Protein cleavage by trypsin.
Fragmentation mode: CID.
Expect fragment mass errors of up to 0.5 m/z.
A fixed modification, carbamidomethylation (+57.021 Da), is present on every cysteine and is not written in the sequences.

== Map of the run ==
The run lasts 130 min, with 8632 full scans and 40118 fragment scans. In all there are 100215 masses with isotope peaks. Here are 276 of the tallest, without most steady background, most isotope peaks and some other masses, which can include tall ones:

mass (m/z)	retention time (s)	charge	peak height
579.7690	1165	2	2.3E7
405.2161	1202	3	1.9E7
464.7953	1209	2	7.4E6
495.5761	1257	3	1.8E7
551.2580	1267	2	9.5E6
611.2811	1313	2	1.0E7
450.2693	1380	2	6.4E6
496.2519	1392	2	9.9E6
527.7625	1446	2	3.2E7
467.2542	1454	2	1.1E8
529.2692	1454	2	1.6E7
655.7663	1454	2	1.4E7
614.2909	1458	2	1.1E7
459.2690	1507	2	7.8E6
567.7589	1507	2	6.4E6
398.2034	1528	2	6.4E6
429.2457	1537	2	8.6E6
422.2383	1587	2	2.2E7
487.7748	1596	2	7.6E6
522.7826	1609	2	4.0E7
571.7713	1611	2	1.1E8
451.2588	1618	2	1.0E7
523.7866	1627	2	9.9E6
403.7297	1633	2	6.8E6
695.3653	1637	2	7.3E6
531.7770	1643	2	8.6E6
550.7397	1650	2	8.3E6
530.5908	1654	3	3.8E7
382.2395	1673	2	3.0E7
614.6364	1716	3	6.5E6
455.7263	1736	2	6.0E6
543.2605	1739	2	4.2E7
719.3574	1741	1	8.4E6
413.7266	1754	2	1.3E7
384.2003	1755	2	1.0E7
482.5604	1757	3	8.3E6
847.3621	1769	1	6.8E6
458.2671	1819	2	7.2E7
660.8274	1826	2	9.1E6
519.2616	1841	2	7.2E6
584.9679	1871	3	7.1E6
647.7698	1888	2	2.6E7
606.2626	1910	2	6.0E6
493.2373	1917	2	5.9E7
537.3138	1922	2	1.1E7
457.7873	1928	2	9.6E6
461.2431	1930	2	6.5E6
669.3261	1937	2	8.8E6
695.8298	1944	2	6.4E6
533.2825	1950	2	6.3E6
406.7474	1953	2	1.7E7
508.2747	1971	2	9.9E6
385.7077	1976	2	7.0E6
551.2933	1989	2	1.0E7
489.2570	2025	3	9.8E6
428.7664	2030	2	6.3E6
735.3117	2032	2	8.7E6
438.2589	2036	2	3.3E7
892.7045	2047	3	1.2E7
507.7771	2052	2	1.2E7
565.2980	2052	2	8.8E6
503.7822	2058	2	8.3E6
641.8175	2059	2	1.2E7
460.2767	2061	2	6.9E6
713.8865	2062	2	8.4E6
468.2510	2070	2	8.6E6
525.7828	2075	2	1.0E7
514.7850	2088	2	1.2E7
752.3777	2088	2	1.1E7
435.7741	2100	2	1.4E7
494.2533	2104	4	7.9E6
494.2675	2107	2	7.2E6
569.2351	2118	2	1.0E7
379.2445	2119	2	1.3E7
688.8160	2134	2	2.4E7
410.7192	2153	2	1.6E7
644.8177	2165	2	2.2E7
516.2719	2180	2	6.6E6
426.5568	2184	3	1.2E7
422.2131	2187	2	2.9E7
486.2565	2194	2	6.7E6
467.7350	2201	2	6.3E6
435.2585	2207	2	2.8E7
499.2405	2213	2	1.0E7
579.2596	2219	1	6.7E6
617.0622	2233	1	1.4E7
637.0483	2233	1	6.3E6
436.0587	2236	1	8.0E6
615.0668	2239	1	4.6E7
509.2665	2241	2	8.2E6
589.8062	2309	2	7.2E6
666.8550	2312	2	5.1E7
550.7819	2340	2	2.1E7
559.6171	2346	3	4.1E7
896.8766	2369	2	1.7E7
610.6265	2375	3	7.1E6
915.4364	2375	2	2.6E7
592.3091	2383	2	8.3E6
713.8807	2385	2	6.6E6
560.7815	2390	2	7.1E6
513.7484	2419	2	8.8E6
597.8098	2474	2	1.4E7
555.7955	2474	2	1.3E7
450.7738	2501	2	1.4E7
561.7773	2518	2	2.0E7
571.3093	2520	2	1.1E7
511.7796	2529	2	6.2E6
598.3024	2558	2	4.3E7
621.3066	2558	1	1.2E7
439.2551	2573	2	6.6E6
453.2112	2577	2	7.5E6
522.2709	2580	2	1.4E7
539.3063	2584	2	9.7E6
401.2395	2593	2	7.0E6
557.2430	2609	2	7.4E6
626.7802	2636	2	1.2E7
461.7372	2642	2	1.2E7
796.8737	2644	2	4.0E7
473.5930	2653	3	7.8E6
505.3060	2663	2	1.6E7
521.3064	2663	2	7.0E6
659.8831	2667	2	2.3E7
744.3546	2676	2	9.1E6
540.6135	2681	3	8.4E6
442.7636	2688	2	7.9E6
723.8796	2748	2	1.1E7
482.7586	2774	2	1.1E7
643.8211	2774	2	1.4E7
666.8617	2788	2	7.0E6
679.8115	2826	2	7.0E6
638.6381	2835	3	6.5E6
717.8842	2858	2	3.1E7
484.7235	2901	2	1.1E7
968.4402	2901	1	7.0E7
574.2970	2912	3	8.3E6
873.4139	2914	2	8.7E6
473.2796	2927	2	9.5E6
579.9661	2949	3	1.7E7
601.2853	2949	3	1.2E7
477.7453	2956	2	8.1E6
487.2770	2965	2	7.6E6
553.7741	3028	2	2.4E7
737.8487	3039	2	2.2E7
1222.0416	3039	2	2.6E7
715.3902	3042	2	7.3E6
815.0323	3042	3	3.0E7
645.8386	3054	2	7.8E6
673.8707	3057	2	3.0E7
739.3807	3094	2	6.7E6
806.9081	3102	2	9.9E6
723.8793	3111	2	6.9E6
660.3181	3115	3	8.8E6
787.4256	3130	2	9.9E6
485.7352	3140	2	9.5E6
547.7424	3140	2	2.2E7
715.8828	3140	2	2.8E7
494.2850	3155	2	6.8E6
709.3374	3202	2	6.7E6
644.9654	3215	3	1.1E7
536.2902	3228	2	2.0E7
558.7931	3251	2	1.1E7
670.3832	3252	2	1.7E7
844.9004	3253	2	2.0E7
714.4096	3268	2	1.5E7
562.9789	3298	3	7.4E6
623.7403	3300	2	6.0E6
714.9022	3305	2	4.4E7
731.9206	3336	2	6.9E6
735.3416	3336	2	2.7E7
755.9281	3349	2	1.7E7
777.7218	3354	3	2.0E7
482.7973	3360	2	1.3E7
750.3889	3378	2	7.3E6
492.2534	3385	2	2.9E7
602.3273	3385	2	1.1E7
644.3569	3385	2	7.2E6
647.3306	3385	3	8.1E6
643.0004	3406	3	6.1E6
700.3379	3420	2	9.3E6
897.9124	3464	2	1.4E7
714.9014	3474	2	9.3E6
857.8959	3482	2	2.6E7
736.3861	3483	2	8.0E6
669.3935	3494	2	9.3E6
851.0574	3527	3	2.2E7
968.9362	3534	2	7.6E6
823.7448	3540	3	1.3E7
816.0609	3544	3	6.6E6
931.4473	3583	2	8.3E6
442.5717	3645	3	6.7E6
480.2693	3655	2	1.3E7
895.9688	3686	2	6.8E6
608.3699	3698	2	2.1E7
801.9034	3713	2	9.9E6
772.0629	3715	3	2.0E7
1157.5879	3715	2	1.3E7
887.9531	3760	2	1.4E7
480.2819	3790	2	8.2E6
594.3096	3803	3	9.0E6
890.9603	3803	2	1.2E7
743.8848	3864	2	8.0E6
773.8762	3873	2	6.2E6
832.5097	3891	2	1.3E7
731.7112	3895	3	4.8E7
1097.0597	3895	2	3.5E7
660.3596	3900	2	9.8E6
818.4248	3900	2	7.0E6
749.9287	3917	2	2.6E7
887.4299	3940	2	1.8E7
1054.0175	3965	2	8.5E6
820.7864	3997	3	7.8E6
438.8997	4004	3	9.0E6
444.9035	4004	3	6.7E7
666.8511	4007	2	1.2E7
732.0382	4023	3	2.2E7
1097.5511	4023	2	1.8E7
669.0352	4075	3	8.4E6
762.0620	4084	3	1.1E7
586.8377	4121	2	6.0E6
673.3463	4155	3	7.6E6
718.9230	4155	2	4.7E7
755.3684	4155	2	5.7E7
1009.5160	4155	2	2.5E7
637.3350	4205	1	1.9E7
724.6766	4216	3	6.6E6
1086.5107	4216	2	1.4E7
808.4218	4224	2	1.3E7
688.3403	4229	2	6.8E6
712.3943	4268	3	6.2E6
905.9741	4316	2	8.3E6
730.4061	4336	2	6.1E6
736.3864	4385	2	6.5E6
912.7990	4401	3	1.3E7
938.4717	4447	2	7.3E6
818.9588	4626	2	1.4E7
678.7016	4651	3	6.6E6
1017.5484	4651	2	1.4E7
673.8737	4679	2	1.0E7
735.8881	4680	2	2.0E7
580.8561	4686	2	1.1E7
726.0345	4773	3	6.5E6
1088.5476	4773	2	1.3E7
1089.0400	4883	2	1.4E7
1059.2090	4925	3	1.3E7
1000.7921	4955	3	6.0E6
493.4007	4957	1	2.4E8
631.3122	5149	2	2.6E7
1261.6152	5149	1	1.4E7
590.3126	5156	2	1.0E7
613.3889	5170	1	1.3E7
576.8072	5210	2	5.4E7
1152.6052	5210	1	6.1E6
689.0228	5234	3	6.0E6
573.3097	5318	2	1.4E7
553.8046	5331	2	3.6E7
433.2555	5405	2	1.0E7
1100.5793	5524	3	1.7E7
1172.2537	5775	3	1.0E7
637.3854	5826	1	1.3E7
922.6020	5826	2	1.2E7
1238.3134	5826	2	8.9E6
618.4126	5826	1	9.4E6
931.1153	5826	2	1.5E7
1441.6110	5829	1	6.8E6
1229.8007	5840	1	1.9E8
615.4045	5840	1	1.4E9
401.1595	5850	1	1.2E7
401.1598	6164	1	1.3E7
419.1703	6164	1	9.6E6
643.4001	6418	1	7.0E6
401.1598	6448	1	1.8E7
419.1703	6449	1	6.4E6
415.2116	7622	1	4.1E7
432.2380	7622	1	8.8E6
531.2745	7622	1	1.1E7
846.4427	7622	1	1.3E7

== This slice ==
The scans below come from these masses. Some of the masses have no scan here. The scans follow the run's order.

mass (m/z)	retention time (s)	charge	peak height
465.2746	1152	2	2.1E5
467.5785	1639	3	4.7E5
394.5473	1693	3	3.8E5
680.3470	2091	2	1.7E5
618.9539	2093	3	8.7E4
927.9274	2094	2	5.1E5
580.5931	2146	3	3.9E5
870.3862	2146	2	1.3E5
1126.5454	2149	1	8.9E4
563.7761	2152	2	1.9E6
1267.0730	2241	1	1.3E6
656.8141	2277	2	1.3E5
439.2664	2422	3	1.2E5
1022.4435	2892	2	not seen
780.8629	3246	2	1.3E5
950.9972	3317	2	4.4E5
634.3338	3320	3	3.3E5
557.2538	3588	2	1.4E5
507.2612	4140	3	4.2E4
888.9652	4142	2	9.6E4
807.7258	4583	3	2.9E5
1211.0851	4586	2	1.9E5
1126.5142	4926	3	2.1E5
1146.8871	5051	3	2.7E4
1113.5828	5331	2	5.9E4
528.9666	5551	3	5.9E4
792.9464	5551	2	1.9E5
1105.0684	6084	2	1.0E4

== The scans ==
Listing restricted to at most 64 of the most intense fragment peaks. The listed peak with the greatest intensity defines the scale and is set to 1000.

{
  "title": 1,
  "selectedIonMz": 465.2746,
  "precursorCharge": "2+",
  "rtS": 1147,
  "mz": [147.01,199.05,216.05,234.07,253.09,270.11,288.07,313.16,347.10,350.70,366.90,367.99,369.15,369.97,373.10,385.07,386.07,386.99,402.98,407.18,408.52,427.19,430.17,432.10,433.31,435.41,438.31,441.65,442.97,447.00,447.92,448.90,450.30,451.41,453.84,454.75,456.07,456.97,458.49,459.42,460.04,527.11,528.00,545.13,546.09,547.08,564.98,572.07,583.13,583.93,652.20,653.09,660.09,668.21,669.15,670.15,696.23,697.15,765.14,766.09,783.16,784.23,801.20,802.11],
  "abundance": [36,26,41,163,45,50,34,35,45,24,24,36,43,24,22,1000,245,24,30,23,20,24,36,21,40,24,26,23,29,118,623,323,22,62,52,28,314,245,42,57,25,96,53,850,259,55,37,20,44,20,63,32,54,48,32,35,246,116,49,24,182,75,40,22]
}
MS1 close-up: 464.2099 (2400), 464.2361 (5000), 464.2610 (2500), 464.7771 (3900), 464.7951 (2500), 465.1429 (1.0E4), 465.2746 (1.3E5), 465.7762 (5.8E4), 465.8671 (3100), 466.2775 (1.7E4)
Interpretation: IRDPTLSK 0.99
Annotation:
mz,ion
385.07,b3
545.13,y5
447.92,y4
456.07,precursor-H2O++
546.09,y5 M+1
696.23,b6
386.07,b3 M+1
783.16,b7
234.07,y2
697.15,b6 M+1
527.11,y5-H2O
784.23,b7 M+1
270.11,b2
253.09,b2-NH3
347.10,y3
583.13,b5
430.17,y4-H2O
147.01,y1
367.99,b3-NH3

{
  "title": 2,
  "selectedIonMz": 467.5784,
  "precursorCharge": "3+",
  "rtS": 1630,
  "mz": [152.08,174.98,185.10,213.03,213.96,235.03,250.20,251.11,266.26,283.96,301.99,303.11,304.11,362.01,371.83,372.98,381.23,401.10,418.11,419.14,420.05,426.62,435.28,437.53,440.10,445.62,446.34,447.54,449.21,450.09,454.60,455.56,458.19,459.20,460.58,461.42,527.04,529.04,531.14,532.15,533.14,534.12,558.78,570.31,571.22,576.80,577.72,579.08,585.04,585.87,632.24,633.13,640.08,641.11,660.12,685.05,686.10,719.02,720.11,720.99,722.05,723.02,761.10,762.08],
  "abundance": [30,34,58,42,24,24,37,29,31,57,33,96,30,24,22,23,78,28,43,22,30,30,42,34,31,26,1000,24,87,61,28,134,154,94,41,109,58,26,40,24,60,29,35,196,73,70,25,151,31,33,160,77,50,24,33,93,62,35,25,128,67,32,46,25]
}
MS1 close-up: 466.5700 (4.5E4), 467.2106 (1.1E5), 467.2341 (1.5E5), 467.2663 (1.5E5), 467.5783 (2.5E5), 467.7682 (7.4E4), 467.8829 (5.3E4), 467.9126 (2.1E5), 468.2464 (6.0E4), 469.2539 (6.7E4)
Interpretation: HM(ox)EIITEIDKR 0.99
Annotation:
mz,ion
632.24,y10++
461.42,precursor-H2O+++
303.11,y2
527.04,b4
640.08,b5
418.11,y3
531.14,y4
174.98,y1
660.12,y5
641.11,b5 M+1

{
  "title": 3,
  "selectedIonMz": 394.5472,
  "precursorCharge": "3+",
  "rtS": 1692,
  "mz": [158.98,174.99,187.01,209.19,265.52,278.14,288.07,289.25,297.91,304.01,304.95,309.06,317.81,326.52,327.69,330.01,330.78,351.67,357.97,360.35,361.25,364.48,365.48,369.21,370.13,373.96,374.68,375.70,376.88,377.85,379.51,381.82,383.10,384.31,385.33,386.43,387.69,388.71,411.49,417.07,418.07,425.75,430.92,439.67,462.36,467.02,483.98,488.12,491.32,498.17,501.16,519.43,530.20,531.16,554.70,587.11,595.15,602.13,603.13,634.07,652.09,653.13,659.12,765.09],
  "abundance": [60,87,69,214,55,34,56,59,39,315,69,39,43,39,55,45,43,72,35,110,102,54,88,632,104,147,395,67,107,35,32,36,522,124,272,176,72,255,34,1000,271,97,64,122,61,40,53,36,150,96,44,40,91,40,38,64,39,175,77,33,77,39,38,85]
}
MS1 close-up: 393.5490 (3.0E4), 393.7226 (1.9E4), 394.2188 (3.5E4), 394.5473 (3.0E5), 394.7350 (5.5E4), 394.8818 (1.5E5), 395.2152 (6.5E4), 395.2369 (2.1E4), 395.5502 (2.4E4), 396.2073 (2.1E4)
Interpretation: SLHEQGLLER 0.99
Annotation:
mz,ion
417.07,y3
383.10,b7++
374.68,b7-NH3++ or b7-H2O++
304.01,y2
418.07,y3 M+1
388.71,precursor-H2O+++
209.19,y3++
491.32,y8++
439.67,b8++
530.20,y4
365.48,y9+++
174.99,y1
652.09,b6
531.16,y4 M+1
467.02,b4
653.13,b6 M+1
595.15,b5
326.52,b6++

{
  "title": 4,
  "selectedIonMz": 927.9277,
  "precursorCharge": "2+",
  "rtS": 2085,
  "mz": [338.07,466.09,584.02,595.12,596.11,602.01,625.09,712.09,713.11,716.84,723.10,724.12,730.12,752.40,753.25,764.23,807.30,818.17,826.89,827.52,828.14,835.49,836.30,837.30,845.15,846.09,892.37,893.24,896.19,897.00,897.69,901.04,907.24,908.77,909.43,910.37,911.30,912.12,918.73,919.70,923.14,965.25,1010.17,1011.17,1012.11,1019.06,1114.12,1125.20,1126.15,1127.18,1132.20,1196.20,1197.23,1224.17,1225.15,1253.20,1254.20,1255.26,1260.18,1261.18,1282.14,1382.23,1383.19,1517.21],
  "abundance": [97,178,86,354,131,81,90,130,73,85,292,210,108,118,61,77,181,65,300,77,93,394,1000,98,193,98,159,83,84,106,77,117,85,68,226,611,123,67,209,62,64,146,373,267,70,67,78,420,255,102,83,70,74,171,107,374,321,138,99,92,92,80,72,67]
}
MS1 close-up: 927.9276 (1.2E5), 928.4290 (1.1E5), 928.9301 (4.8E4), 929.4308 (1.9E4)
Interpretation: AIGSGSEGADSSLQEQYR 0.99
Annotation:
mz,ion
836.30,y6
1125.20,y9
835.49,y16++
1253.20,y11
1010.17,y8
595.12,y4
1254.20,y11 M+1
723.10,y5
1011.17,y8 M+1
1126.15,y9 M+1
918.73,precursor-H2O++
845.15,b10
807.30,y15++
466.09,y3
892.37,y17++
596.11,y4 M+1
712.09,b9-H2O
730.12,b9
1260.18,b14
837.30,y6 M+1
846.09,b10 M+1
338.07,y2
1261.18,b14 M+1
584.02,b7-H2O
1132.20,b13
602.01,b7
1382.23,y12
1114.12,b13-H2O
713.11,b9-H2O M+1
1383.19,y12 M+1
1196.20,y10
1019.06,b12
818.17,y6-H2O
923.14,y7

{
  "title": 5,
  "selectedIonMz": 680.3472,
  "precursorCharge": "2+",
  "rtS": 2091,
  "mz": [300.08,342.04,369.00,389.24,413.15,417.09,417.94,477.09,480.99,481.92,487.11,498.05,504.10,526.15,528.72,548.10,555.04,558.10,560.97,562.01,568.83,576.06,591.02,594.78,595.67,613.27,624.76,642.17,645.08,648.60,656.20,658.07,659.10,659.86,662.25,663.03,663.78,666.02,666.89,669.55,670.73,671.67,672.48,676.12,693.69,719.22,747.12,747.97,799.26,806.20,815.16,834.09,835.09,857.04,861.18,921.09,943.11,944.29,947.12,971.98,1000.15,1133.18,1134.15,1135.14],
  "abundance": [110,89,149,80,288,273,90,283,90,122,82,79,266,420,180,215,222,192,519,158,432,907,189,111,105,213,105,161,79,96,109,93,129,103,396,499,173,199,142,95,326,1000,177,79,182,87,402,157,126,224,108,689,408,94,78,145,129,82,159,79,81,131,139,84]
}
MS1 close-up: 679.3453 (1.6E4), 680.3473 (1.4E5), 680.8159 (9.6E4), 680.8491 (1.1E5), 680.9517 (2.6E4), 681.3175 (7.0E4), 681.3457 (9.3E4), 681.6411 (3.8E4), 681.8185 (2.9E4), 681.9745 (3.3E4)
Interpretation: IIDALSADGSGGQR 0.99
Annotation:
mz,ion
671.67,precursor-H2O++
834.09,y9
560.97,y6
526.15,b5
835.09,y9 M+1
747.12,y8
413.15,b4
417.09,y4
504.10,y5
613.27,b6
947.12,y10
562.01,y6 M+1
747.97,y8 M+1
1133.18,y12
659.10,y7-NH3
799.26,b8
417.94,y4 M+1
342.04,b3
487.11,y5-NH3
498.05,a5
676.12,y7

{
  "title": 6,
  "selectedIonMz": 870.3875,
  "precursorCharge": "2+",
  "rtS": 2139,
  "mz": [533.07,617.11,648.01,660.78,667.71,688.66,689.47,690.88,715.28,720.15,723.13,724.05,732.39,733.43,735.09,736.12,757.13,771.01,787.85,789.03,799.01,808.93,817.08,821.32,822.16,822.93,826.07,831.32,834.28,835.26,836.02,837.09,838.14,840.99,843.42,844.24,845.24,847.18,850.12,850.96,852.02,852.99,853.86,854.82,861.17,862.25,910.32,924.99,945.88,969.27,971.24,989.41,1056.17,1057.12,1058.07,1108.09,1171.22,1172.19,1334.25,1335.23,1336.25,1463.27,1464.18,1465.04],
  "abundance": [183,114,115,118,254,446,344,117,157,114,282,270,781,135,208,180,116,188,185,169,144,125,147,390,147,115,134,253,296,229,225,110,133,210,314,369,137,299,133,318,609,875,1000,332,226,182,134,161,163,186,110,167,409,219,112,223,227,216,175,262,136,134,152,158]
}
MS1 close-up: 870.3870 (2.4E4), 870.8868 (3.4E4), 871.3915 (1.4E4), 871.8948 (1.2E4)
Interpretation: YIEYDSSFSDEEKK 0.95
Annotation:
mz,ion
732.39,y12++
1056.17,y9
1057.12,y9 M+1
969.27,y8

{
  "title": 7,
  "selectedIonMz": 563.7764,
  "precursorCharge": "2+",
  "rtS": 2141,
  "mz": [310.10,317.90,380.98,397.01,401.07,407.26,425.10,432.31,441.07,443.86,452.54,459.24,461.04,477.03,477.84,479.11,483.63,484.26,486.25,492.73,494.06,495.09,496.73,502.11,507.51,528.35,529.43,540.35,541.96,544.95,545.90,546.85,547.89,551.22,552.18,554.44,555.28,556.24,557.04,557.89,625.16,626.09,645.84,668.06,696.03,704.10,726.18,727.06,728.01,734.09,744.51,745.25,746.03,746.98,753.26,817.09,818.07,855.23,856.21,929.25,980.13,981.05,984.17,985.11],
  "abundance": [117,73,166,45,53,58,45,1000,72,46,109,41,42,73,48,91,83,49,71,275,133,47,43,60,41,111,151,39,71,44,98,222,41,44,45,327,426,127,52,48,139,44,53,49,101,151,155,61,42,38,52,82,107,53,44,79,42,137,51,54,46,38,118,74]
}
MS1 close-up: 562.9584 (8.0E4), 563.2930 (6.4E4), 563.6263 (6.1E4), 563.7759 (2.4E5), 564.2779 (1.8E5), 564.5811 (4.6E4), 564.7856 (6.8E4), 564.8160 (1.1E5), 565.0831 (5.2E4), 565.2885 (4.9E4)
Interpretation: AAEETMLAYK 0.99
Annotation:
mz,ion
554.44,precursor-H2O++
492.73,y8++
380.98,y3
726.18,y6
625.16,y5
855.23,y7
494.06,y4
984.17,y8
310.10,y2
528.35,y9++
746.03,b7
483.63,y8-H2O++
817.09,b8
985.11,y8 M+1
477.03,y4-NH3
727.06,y6 M+1
502.11,b5
746.98,b7 M+1
401.07,b4
856.21,y7 M+1
495.09,y4 M+1
626.09,y5 M+1
818.07,b8 M+1

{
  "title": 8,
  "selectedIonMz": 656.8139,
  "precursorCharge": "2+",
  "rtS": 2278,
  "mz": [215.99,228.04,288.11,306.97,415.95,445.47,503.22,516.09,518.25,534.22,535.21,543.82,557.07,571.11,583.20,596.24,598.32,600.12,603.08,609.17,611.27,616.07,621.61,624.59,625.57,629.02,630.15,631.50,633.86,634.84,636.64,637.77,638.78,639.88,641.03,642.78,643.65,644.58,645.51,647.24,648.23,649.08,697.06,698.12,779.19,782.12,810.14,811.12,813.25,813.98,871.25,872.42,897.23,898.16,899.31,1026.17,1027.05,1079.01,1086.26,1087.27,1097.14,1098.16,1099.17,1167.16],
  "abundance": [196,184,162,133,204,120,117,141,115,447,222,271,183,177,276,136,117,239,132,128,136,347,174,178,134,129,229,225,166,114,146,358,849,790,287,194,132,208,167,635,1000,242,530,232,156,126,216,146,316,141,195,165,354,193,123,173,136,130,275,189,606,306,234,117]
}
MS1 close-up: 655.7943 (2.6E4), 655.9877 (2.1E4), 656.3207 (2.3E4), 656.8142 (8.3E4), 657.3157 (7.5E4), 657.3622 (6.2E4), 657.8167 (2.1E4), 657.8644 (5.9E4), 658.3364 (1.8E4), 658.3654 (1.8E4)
Interpretation: SQAESLYNLCK 0.75; SQAESIYNLCK 0.25
These differ only by I and L, which have the same mass.
Annotation for the first candidate:
mz,ion
1097.14,y9
697.06,y5
534.22,y4
897.23,y7
616.07,b6
1098.16,y9 M+1
698.12,y5 M+1
810.14,y6
415.95,b4
215.99,b2
898.16,y7 M+1
1026.17,y8
779.19,b7
811.12,y6 M+1
516.09,y4-H2O
1027.05,y8 M+1
306.97,y2

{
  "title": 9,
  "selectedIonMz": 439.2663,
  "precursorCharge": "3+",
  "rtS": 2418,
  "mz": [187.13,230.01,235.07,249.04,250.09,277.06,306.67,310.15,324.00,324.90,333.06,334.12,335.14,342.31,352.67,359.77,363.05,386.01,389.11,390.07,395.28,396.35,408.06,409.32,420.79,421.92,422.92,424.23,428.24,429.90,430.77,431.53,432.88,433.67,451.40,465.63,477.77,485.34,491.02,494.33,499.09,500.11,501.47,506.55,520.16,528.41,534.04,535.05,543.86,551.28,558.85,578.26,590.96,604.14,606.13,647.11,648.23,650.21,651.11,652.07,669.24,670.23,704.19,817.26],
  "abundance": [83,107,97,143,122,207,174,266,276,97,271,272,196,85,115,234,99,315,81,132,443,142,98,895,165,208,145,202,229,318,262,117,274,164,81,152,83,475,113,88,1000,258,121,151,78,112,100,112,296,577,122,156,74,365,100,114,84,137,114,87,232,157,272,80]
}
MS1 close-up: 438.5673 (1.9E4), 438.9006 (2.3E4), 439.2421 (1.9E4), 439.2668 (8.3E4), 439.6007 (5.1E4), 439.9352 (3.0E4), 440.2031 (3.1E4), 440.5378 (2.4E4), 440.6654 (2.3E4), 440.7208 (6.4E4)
Interpretation: ITHVPVGILRPN 0.99
Annotation:
mz,ion
499.09,y4
409.32,b8++
551.28,y10++
395.28,b11+++
386.01,y3
543.86,b10++
324.00,b6++ or a3
704.19,b7
500.11,y4 M+1
669.24,y6
465.63,b9++
352.67,b7++
647.11,b6
230.01,y2
817.26,b8
520.16,a5

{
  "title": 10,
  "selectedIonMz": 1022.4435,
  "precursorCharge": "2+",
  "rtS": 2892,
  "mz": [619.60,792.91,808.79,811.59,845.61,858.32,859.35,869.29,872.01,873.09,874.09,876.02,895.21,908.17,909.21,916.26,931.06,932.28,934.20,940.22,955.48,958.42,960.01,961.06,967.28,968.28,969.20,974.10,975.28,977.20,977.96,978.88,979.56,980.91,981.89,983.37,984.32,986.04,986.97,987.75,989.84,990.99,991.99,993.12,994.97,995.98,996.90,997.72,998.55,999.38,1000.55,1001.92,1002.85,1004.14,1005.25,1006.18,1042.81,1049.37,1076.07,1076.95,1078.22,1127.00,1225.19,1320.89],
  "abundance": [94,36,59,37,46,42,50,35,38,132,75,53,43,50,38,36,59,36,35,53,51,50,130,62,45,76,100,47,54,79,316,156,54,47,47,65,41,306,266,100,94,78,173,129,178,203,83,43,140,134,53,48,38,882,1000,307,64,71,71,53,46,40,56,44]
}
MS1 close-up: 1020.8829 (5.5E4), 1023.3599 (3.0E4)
Interpretation: SGNSSDDGVN(deam)DSPFDITSTK 0.30; SGNSSDDGVNDSPFDITSTK picked at isotope +1 0.20; SGN(deam)SSDDGVNDSPFDITSTK 0.05; none of these 0.45
The 1 Da shift has two readings: isotope or deamidation.
Annotation for the first candidate:
mz,ion
1049.37,b11
811.59,y7
916.26,b10-H2O
934.20,b10

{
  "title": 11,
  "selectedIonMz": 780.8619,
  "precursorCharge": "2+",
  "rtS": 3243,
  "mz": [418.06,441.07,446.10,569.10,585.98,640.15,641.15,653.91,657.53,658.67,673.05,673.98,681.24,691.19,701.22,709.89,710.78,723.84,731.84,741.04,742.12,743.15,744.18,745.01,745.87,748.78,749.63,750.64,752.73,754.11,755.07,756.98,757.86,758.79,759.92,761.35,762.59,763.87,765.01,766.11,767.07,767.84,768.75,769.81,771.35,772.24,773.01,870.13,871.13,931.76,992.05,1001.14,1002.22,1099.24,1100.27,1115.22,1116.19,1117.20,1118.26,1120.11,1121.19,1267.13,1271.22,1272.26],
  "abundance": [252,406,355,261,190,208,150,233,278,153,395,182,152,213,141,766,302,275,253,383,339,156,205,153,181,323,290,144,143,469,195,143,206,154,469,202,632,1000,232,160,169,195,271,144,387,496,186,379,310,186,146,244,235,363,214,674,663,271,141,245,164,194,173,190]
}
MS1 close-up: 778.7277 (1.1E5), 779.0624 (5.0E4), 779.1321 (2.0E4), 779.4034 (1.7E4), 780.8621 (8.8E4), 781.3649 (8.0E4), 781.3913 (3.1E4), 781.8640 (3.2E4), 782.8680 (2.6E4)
Interpretation: AAM(ox)GVNMETAQFFK 0.99
Annotation:
mz,ion
709.89,y12++
1115.22,y9
441.07,y3
673.05,b7-H2O
741.04,y6
870.13,y7
446.10,b5
569.10,y4
418.06,a5
1120.11,b11
1001.14,y8
691.19,b7
640.15,y5
673.98,b7-H2O M+1
1271.22,y11
1121.19,b11 M+1
992.05,b10

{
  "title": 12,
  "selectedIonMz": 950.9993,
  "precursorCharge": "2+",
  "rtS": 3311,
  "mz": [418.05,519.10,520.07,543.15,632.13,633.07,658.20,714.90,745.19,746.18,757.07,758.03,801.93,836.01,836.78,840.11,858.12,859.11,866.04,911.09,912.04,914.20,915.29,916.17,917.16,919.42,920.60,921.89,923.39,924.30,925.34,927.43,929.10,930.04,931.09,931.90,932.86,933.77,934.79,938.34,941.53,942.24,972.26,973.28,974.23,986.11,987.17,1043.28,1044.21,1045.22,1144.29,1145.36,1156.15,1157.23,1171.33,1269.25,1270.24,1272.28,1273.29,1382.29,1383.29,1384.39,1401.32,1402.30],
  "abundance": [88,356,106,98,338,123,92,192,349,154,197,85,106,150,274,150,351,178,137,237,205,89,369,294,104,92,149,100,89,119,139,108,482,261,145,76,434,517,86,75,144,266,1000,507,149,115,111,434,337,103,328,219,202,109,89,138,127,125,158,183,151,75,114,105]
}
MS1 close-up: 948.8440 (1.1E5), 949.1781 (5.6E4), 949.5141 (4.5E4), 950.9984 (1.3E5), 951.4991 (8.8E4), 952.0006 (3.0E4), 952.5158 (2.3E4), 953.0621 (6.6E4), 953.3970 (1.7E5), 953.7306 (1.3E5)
Interpretation: VAEAEEQTAGGLLLTEAAK 0.99
Annotation:
mz,ion
972.26,y10
973.28,y10 M+1
929.10,b9
1043.28,y11
915.29,y9
519.10,y5
858.12,b8 or y8
745.19,y7
632.13,y6
1044.21,y11 M+1
1144.29,y12
930.04,b9 M+1
911.09,b9-H2O
1145.36,y12 M+1
1156.15,b12
757.07,b7
1382.29,b14
746.18,y7 M+1
1383.29,b14 M+1
840.11,b8-H2O
1269.25,b13
1270.24,b13 M+1
1272.28,y13
633.07,y6 M+1
986.11,b10
1401.32,y14
1157.23,b12 M+1
520.07,y5 M+1
1402.30,y14 M+1
418.05,y4
758.03,b7 M+1

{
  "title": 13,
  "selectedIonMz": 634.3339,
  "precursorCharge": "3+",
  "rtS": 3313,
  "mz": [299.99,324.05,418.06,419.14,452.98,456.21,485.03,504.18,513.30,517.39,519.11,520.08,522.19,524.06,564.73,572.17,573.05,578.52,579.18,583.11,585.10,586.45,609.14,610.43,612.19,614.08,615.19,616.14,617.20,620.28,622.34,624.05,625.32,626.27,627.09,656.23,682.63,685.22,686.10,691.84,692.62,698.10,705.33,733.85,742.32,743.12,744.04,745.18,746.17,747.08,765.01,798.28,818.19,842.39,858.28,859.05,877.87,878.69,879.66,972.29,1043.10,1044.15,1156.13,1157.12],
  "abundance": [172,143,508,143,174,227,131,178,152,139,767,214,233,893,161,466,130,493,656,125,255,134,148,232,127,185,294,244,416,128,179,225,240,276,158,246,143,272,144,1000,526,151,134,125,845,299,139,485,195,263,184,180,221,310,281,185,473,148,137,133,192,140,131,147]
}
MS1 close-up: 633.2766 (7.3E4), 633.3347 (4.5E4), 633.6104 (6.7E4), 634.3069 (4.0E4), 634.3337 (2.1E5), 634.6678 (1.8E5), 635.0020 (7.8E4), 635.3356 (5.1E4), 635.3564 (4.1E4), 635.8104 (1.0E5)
The same neutral mass as scan 12, in a different charge state and at about the same time. Shared peaks include that scan's y4, y5 and y7.
Interpretation: VAEAEEQTAGGLLLTEAAK 0.90
Annotation:
mz,ion
691.84,b14++
742.32,b15++
519.11,y5
579.18,b12++
418.06,y4
745.18,y7
877.87,b18++
842.39,b17++
615.19,y6-NH3
858.28,b8
626.27,b13-H2O++
522.19,y11++ or b11++
456.21,b9-H2O++
520.08,y5 M+1
746.17,y7 M+1
299.99,b3
513.30,b11-H2O++ or y11-H2O++
419.14,y4 M+1

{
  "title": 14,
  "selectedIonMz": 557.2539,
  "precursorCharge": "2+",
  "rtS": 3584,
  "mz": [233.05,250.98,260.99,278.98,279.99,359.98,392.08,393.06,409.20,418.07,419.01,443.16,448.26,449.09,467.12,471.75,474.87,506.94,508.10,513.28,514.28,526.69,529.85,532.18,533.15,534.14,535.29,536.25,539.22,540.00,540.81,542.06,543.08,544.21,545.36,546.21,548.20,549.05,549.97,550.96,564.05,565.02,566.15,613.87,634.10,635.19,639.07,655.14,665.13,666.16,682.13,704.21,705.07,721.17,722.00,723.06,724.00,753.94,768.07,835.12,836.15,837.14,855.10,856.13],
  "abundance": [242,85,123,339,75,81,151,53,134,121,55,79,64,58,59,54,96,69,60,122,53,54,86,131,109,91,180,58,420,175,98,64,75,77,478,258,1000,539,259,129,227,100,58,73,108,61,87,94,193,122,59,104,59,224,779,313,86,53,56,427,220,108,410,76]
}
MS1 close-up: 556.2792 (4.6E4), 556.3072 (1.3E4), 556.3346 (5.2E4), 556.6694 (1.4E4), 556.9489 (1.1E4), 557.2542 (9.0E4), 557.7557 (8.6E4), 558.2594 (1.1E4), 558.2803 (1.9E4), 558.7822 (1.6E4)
Interpretation: YDIGTGFGHF 0.99
Annotation:
mz,ion
548.20,precursor-H2O++
722.00,y7
835.12,y8
278.98,b2
723.06,y7 M+1
564.05,y5
836.15,y8 M+1
665.13,y6
392.08,b3
532.18,b5-H2O
260.99,b2-H2O
418.07,y8++
704.21,y7-H2O
565.02,y5 M+1
250.98,a2
359.98,y3
506.94,y4
705.07,y7-H2O M+1
393.06,b3 M+1

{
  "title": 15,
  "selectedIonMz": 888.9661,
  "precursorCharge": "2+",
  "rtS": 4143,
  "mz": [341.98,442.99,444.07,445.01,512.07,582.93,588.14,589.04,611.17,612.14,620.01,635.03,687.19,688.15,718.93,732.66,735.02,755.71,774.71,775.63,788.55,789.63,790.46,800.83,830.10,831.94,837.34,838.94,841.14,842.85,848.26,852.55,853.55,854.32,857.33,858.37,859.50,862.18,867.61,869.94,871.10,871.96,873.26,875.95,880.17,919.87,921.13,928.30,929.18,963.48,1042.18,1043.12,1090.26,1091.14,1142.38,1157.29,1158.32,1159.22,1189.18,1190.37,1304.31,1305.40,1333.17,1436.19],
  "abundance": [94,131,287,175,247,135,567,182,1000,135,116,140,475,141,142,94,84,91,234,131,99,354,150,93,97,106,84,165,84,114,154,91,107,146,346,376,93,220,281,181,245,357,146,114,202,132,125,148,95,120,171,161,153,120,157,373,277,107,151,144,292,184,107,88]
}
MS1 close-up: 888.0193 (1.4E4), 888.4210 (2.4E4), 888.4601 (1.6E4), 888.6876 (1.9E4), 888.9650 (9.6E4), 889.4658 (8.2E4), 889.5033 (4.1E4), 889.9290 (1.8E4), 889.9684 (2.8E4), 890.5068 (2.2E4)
Interpretation: LDIMFN(deam)NAGIVGSPVTK 0.50; LDIMFNN(deam)AGIVGSPVTK 0.20; none of these 0.30
Too few site-determining ions to place the modification firmly.
Annotation for the first candidate:
mz,ion
588.14,y6
687.19,y7
1157.29,y12
857.33,y9
444.07,y4
1158.32,y12 M+1
774.71,y15++
589.04,y6 M+1
1090.26,b10
928.30,y10
688.15,y7 M+1
1091.14,b10 M+1
620.01,b5
929.18,y10 M+1
341.98,b3
735.02,b6

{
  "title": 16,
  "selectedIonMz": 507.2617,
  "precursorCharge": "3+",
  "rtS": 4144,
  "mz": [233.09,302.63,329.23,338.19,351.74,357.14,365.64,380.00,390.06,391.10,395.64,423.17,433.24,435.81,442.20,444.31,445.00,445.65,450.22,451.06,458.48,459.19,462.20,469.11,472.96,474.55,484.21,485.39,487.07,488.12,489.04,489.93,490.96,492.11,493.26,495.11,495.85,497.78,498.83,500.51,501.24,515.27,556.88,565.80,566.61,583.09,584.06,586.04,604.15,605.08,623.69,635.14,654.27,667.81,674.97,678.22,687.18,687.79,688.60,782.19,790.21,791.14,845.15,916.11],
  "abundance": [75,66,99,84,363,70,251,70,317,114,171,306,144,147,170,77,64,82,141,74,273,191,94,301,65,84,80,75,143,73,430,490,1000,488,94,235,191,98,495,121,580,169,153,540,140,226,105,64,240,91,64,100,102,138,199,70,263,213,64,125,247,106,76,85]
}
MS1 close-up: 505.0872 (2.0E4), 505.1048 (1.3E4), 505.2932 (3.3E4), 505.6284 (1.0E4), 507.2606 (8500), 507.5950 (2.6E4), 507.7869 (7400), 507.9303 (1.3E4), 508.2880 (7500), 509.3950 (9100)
Interpretation: IHFNAFDALTGWK 0.99
Annotation:
mz,ion
490.96,y4
501.24,precursor-H2O+++
565.80,b10++
390.06,y3
423.17,b7++
469.11,y8++
458.48,b8++
687.18,b12++
365.64,b6++
790.21,y7
604.15,y5
583.09,b5
395.64,y7++
515.27,b9++
391.10,y3 M+1
791.14,y7 M+1
584.06,b5 M+1
635.14,y11++
605.08,y5 M+1
338.19,y6++
845.15,b7
678.22,b12-H2O++
380.00,b3-H2O
302.63,y5++

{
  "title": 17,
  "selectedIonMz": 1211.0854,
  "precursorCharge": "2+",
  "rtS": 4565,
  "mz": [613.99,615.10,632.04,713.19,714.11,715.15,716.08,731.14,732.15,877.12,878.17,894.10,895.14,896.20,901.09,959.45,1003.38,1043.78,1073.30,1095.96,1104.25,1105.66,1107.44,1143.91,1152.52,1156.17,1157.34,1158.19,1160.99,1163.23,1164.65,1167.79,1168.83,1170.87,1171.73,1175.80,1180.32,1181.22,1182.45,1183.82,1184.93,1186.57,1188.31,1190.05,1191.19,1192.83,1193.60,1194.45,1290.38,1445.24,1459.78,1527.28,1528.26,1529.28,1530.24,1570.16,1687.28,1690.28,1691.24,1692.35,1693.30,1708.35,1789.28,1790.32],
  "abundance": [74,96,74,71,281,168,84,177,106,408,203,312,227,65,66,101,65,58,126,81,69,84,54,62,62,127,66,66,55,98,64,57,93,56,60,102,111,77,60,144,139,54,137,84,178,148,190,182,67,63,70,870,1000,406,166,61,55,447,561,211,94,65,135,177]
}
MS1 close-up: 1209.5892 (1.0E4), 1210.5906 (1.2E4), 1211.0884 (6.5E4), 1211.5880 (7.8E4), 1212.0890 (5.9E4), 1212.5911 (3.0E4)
Interpretation: NVFGDVVYPEVEATNLYYGGSK 0.90
Annotation:
mz,ion
1527.28,y14
877.12,b8-NH3
894.10,b8
714.11,b7-NH3
895.14,b8 M+1
878.17,b8-NH3 M+1
731.14,b7
715.15,b7-NH3 M+1
1073.30,y10
732.15,b7 M+1
615.10,b6-NH3
613.99,b6-H2O
632.04,b6
713.19,b7-H2O
1104.25,y20++
901.09,y8

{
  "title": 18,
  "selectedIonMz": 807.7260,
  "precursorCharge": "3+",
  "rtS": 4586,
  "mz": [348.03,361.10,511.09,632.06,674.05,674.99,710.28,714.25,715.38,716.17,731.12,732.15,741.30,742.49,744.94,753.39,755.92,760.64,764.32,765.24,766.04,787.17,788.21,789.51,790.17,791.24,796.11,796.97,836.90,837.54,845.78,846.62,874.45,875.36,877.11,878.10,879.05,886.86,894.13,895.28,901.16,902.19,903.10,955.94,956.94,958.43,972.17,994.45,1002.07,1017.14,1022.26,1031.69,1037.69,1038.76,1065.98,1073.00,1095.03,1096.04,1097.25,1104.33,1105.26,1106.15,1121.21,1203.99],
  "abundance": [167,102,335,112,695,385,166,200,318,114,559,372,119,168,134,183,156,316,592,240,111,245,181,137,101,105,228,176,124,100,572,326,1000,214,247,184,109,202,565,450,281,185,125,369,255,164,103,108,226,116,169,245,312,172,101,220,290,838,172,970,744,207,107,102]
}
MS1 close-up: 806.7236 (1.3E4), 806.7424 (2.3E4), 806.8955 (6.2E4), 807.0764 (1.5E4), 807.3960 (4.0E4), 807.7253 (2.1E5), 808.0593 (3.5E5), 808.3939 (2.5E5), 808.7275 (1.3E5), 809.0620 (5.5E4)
The same neutral mass as scan 17, at another charge and at about the same time. Shared peaks include scan 17's b6, b7, b8, y8 and y20++.
Interpretation: NVFGDVVYPEVEATNLYYGGSK 0.99
Annotation:
mz,ion
874.45,b16++
1104.33,y20++
674.05,y6
764.32,y14++
845.78,y15++
894.13,b8
731.12,b7
674.99,y6 M+1
955.94,b17++
511.09,y5
715.38,y13++
760.64,b14++
1037.69,b18++
901.16,y8
877.11,b8-NH3
787.17,y7
1002.07,y9 or y18++
902.19,y8 M+1
348.03,y4
710.28,b13++
632.06,b6
361.10,b3
1065.98,b19++

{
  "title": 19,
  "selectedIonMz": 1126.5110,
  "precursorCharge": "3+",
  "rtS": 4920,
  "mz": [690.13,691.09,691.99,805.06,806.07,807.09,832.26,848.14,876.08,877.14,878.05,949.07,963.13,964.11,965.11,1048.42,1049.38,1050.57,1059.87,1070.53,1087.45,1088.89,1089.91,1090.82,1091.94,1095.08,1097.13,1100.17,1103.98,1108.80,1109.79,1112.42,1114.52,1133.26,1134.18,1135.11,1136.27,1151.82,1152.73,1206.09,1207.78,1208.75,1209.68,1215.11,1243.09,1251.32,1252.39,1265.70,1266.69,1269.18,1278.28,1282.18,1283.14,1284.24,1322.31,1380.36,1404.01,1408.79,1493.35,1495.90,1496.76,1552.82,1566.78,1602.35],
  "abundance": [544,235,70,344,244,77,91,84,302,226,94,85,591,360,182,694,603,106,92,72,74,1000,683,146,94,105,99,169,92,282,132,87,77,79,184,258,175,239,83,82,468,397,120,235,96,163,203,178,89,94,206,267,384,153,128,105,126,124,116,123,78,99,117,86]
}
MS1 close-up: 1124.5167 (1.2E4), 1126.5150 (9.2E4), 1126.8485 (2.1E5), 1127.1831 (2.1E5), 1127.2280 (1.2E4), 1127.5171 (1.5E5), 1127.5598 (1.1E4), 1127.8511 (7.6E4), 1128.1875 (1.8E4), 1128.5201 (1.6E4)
Interpretation: SAQTPSYLTGEFPGDYGWDTAGLSADPEAFAR 0.90
Annotation:
mz,ion
1048.42,y20++
963.13,y9
690.13,y6
1207.78,b23++
964.11,y9 M+1
805.06,y7
876.08,y8
1282.18,b12
1135.11,b11
691.09,y6 M+1
1215.11,y23++
1265.70,y24++
1136.27,b11 M+1
1251.32,b24++
1322.31,y25++
1495.90,y28++
1566.78,b30++
1493.35,b29++
832.26,y16++
1602.35,b31++
949.07,b9
848.14,b8
1133.26,y11
1087.45,b20++

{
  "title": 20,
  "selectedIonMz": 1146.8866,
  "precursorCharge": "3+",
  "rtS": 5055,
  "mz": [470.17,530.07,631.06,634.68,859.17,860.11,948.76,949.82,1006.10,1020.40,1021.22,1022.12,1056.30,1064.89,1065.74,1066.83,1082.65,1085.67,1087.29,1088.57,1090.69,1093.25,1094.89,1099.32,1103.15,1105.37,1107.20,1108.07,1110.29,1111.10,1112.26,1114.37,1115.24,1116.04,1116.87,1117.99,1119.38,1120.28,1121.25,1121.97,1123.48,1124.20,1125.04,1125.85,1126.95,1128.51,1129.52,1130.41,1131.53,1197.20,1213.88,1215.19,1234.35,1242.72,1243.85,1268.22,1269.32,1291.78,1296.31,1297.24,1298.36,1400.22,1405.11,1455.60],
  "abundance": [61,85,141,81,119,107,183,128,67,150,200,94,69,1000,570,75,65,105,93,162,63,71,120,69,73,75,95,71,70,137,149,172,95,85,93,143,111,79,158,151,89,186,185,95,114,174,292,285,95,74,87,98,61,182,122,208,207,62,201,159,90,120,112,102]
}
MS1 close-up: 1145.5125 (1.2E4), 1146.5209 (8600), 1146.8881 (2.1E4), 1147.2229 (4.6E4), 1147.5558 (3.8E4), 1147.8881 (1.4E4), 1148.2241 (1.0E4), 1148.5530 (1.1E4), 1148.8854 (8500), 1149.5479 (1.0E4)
Interpretation: LM(ox)NEPIEGDEGDILGQLGAAMPQAIEVTPEER 0.40; LMNEPIEGDEGDILGQLGAAM(ox)PQAIEVTPEER 0.20; none of these 0.40
Too few site-determining ions to place the modification firmly.
Annotation for the first candidate:
mz,ion
1020.40,b20++
631.06,y5
859.17,y7
1405.11,b27++
1455.60,b28++
530.07,y4
1234.35,b24++

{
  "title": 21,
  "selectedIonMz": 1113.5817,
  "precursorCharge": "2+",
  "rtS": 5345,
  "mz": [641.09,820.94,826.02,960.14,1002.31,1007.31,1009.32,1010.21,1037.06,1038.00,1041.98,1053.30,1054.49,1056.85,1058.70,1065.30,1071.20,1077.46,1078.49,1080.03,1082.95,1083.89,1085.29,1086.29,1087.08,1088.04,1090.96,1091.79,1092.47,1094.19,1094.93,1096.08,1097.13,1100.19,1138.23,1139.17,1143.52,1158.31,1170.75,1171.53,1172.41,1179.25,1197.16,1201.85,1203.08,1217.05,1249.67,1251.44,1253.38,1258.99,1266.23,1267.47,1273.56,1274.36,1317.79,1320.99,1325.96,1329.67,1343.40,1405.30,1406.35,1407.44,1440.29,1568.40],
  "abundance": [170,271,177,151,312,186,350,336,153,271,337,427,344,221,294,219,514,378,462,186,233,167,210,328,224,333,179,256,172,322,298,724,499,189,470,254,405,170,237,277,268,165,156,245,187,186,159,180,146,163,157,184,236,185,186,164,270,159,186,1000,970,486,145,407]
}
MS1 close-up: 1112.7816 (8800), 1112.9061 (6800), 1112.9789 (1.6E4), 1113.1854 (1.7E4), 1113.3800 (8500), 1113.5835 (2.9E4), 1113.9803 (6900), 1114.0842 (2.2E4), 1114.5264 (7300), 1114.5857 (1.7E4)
Interpretation: QSIAEEYPGLEPVLDDLLPK 0.90
Annotation:
mz,ion
1405.30,y13
1406.35,y13 M+1
1138.23,y10
1568.40,y14
1009.32,y9
1088.04,b10
820.94,b7
1139.17,y10 M+1
1251.44,y11
641.09,b6-NH3

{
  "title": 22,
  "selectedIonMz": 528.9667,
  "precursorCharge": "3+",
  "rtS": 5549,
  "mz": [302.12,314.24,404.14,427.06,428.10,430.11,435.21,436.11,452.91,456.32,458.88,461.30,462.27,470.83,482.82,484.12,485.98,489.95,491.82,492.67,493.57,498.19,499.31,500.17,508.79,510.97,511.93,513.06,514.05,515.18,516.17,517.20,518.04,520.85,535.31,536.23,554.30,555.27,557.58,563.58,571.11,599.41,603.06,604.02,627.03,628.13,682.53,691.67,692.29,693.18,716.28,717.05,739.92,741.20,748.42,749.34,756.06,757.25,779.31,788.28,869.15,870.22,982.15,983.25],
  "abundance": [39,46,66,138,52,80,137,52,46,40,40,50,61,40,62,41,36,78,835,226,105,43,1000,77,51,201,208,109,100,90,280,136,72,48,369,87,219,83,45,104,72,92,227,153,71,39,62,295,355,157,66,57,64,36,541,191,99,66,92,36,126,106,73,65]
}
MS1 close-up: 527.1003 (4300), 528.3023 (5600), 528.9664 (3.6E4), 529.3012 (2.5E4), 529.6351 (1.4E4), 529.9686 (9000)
Interpretation: ITGEILEIISGANALA 0.90
Annotation:
mz,ion
491.82,b9++
748.42,b15++
535.31,b10++
692.29,b14++
516.17,y6
603.06,y7
435.21,b8++
869.15,b8
563.58,b11++
756.06,b7
599.41,b12++
627.03,b6
716.28,y8

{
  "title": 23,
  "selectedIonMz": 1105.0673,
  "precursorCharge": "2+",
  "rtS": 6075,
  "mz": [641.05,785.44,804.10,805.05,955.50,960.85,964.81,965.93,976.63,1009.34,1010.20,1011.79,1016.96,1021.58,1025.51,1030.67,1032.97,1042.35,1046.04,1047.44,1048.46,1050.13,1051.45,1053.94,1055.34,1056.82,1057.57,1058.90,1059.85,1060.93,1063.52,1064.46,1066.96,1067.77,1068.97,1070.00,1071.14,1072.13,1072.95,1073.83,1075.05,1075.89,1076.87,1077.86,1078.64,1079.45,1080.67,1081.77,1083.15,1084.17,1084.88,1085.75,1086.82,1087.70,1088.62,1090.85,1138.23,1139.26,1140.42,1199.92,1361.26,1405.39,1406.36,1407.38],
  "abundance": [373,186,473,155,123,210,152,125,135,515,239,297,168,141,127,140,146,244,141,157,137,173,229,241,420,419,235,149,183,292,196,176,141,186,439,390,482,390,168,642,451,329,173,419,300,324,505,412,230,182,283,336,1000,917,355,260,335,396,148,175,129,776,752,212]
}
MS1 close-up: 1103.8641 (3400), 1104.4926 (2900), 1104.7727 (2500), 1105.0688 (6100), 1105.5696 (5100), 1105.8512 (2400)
Compared with scan 21, the neutral mass is about 17.03 Da lighter. Shared peaks include scan 21's y9, y10 and y13. Moved by the same mass: that scan's b7 to 804.10, b10 to 1071.14.
Interpretation: (pyro)-QSIAEEYPGLEPVLDDLLPK 0.60; none of these 0.40
Annotation:
mz,ion
1405.39,y13
1406.36,y13 M+1
1009.34,y9
1071.14,b10
804.10,b7
1072.13,b10 M+1
641.05,b6
1138.23,y10
1010.20,y9 M+1
805.05,b7 M+1

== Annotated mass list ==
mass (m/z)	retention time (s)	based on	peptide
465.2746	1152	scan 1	IRDPTLSK
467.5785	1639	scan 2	HM(ox)EIITEIDKR
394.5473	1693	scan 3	SLHEQGLLER
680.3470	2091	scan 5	IIDALSADGSGGQR
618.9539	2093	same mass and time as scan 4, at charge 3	AIGSGSEGADSSLQEQYR
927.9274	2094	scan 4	AIGSGSEGADSSLQEQYR
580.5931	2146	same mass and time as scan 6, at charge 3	YIEYDSSFSDEEKK
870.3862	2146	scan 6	YIEYDSSFSDEEKK
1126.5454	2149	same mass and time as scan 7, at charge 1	AAEETMLAYK
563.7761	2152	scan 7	AAEETMLAYK
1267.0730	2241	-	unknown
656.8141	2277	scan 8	SQAESLYNLCK (I or L uncertain)
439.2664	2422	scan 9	ITHVPVGILRPN
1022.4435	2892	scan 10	SGNSSDDGVN(deam)DSPFDITSTK (only a guess)
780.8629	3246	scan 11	AAM(ox)GVNMETAQFFK
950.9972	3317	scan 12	VAEAEEQTAGGLLLTEAAK
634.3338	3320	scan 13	VAEAEEQTAGGLLLTEAAK
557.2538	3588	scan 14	YDIGTGFGHF
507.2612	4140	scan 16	IHFNAFDALTGWK
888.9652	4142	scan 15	LDIMFN(deam)NAGIVGSPVTK (uncertain)
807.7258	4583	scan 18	NVFGDVVYPEVEATNLYYGGSK
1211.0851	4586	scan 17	NVFGDVVYPEVEATNLYYGGSK
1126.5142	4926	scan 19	SAQTPSYLTGEFPGDYGWDTAGLSADPEAFAR
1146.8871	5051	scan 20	LM(ox)NEPIEGDEGDILGQLGAAMPQAIEVTPEER (only a guess)
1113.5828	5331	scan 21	QSIAEEYPGLEPVLDDLLPK
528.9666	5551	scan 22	ITGEILEIISGANALA
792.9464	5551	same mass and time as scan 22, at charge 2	ITGEILEIISGANALA
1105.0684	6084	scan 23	(pyro)-QSIAEEYPGLEPVLDDLLPK (uncertain)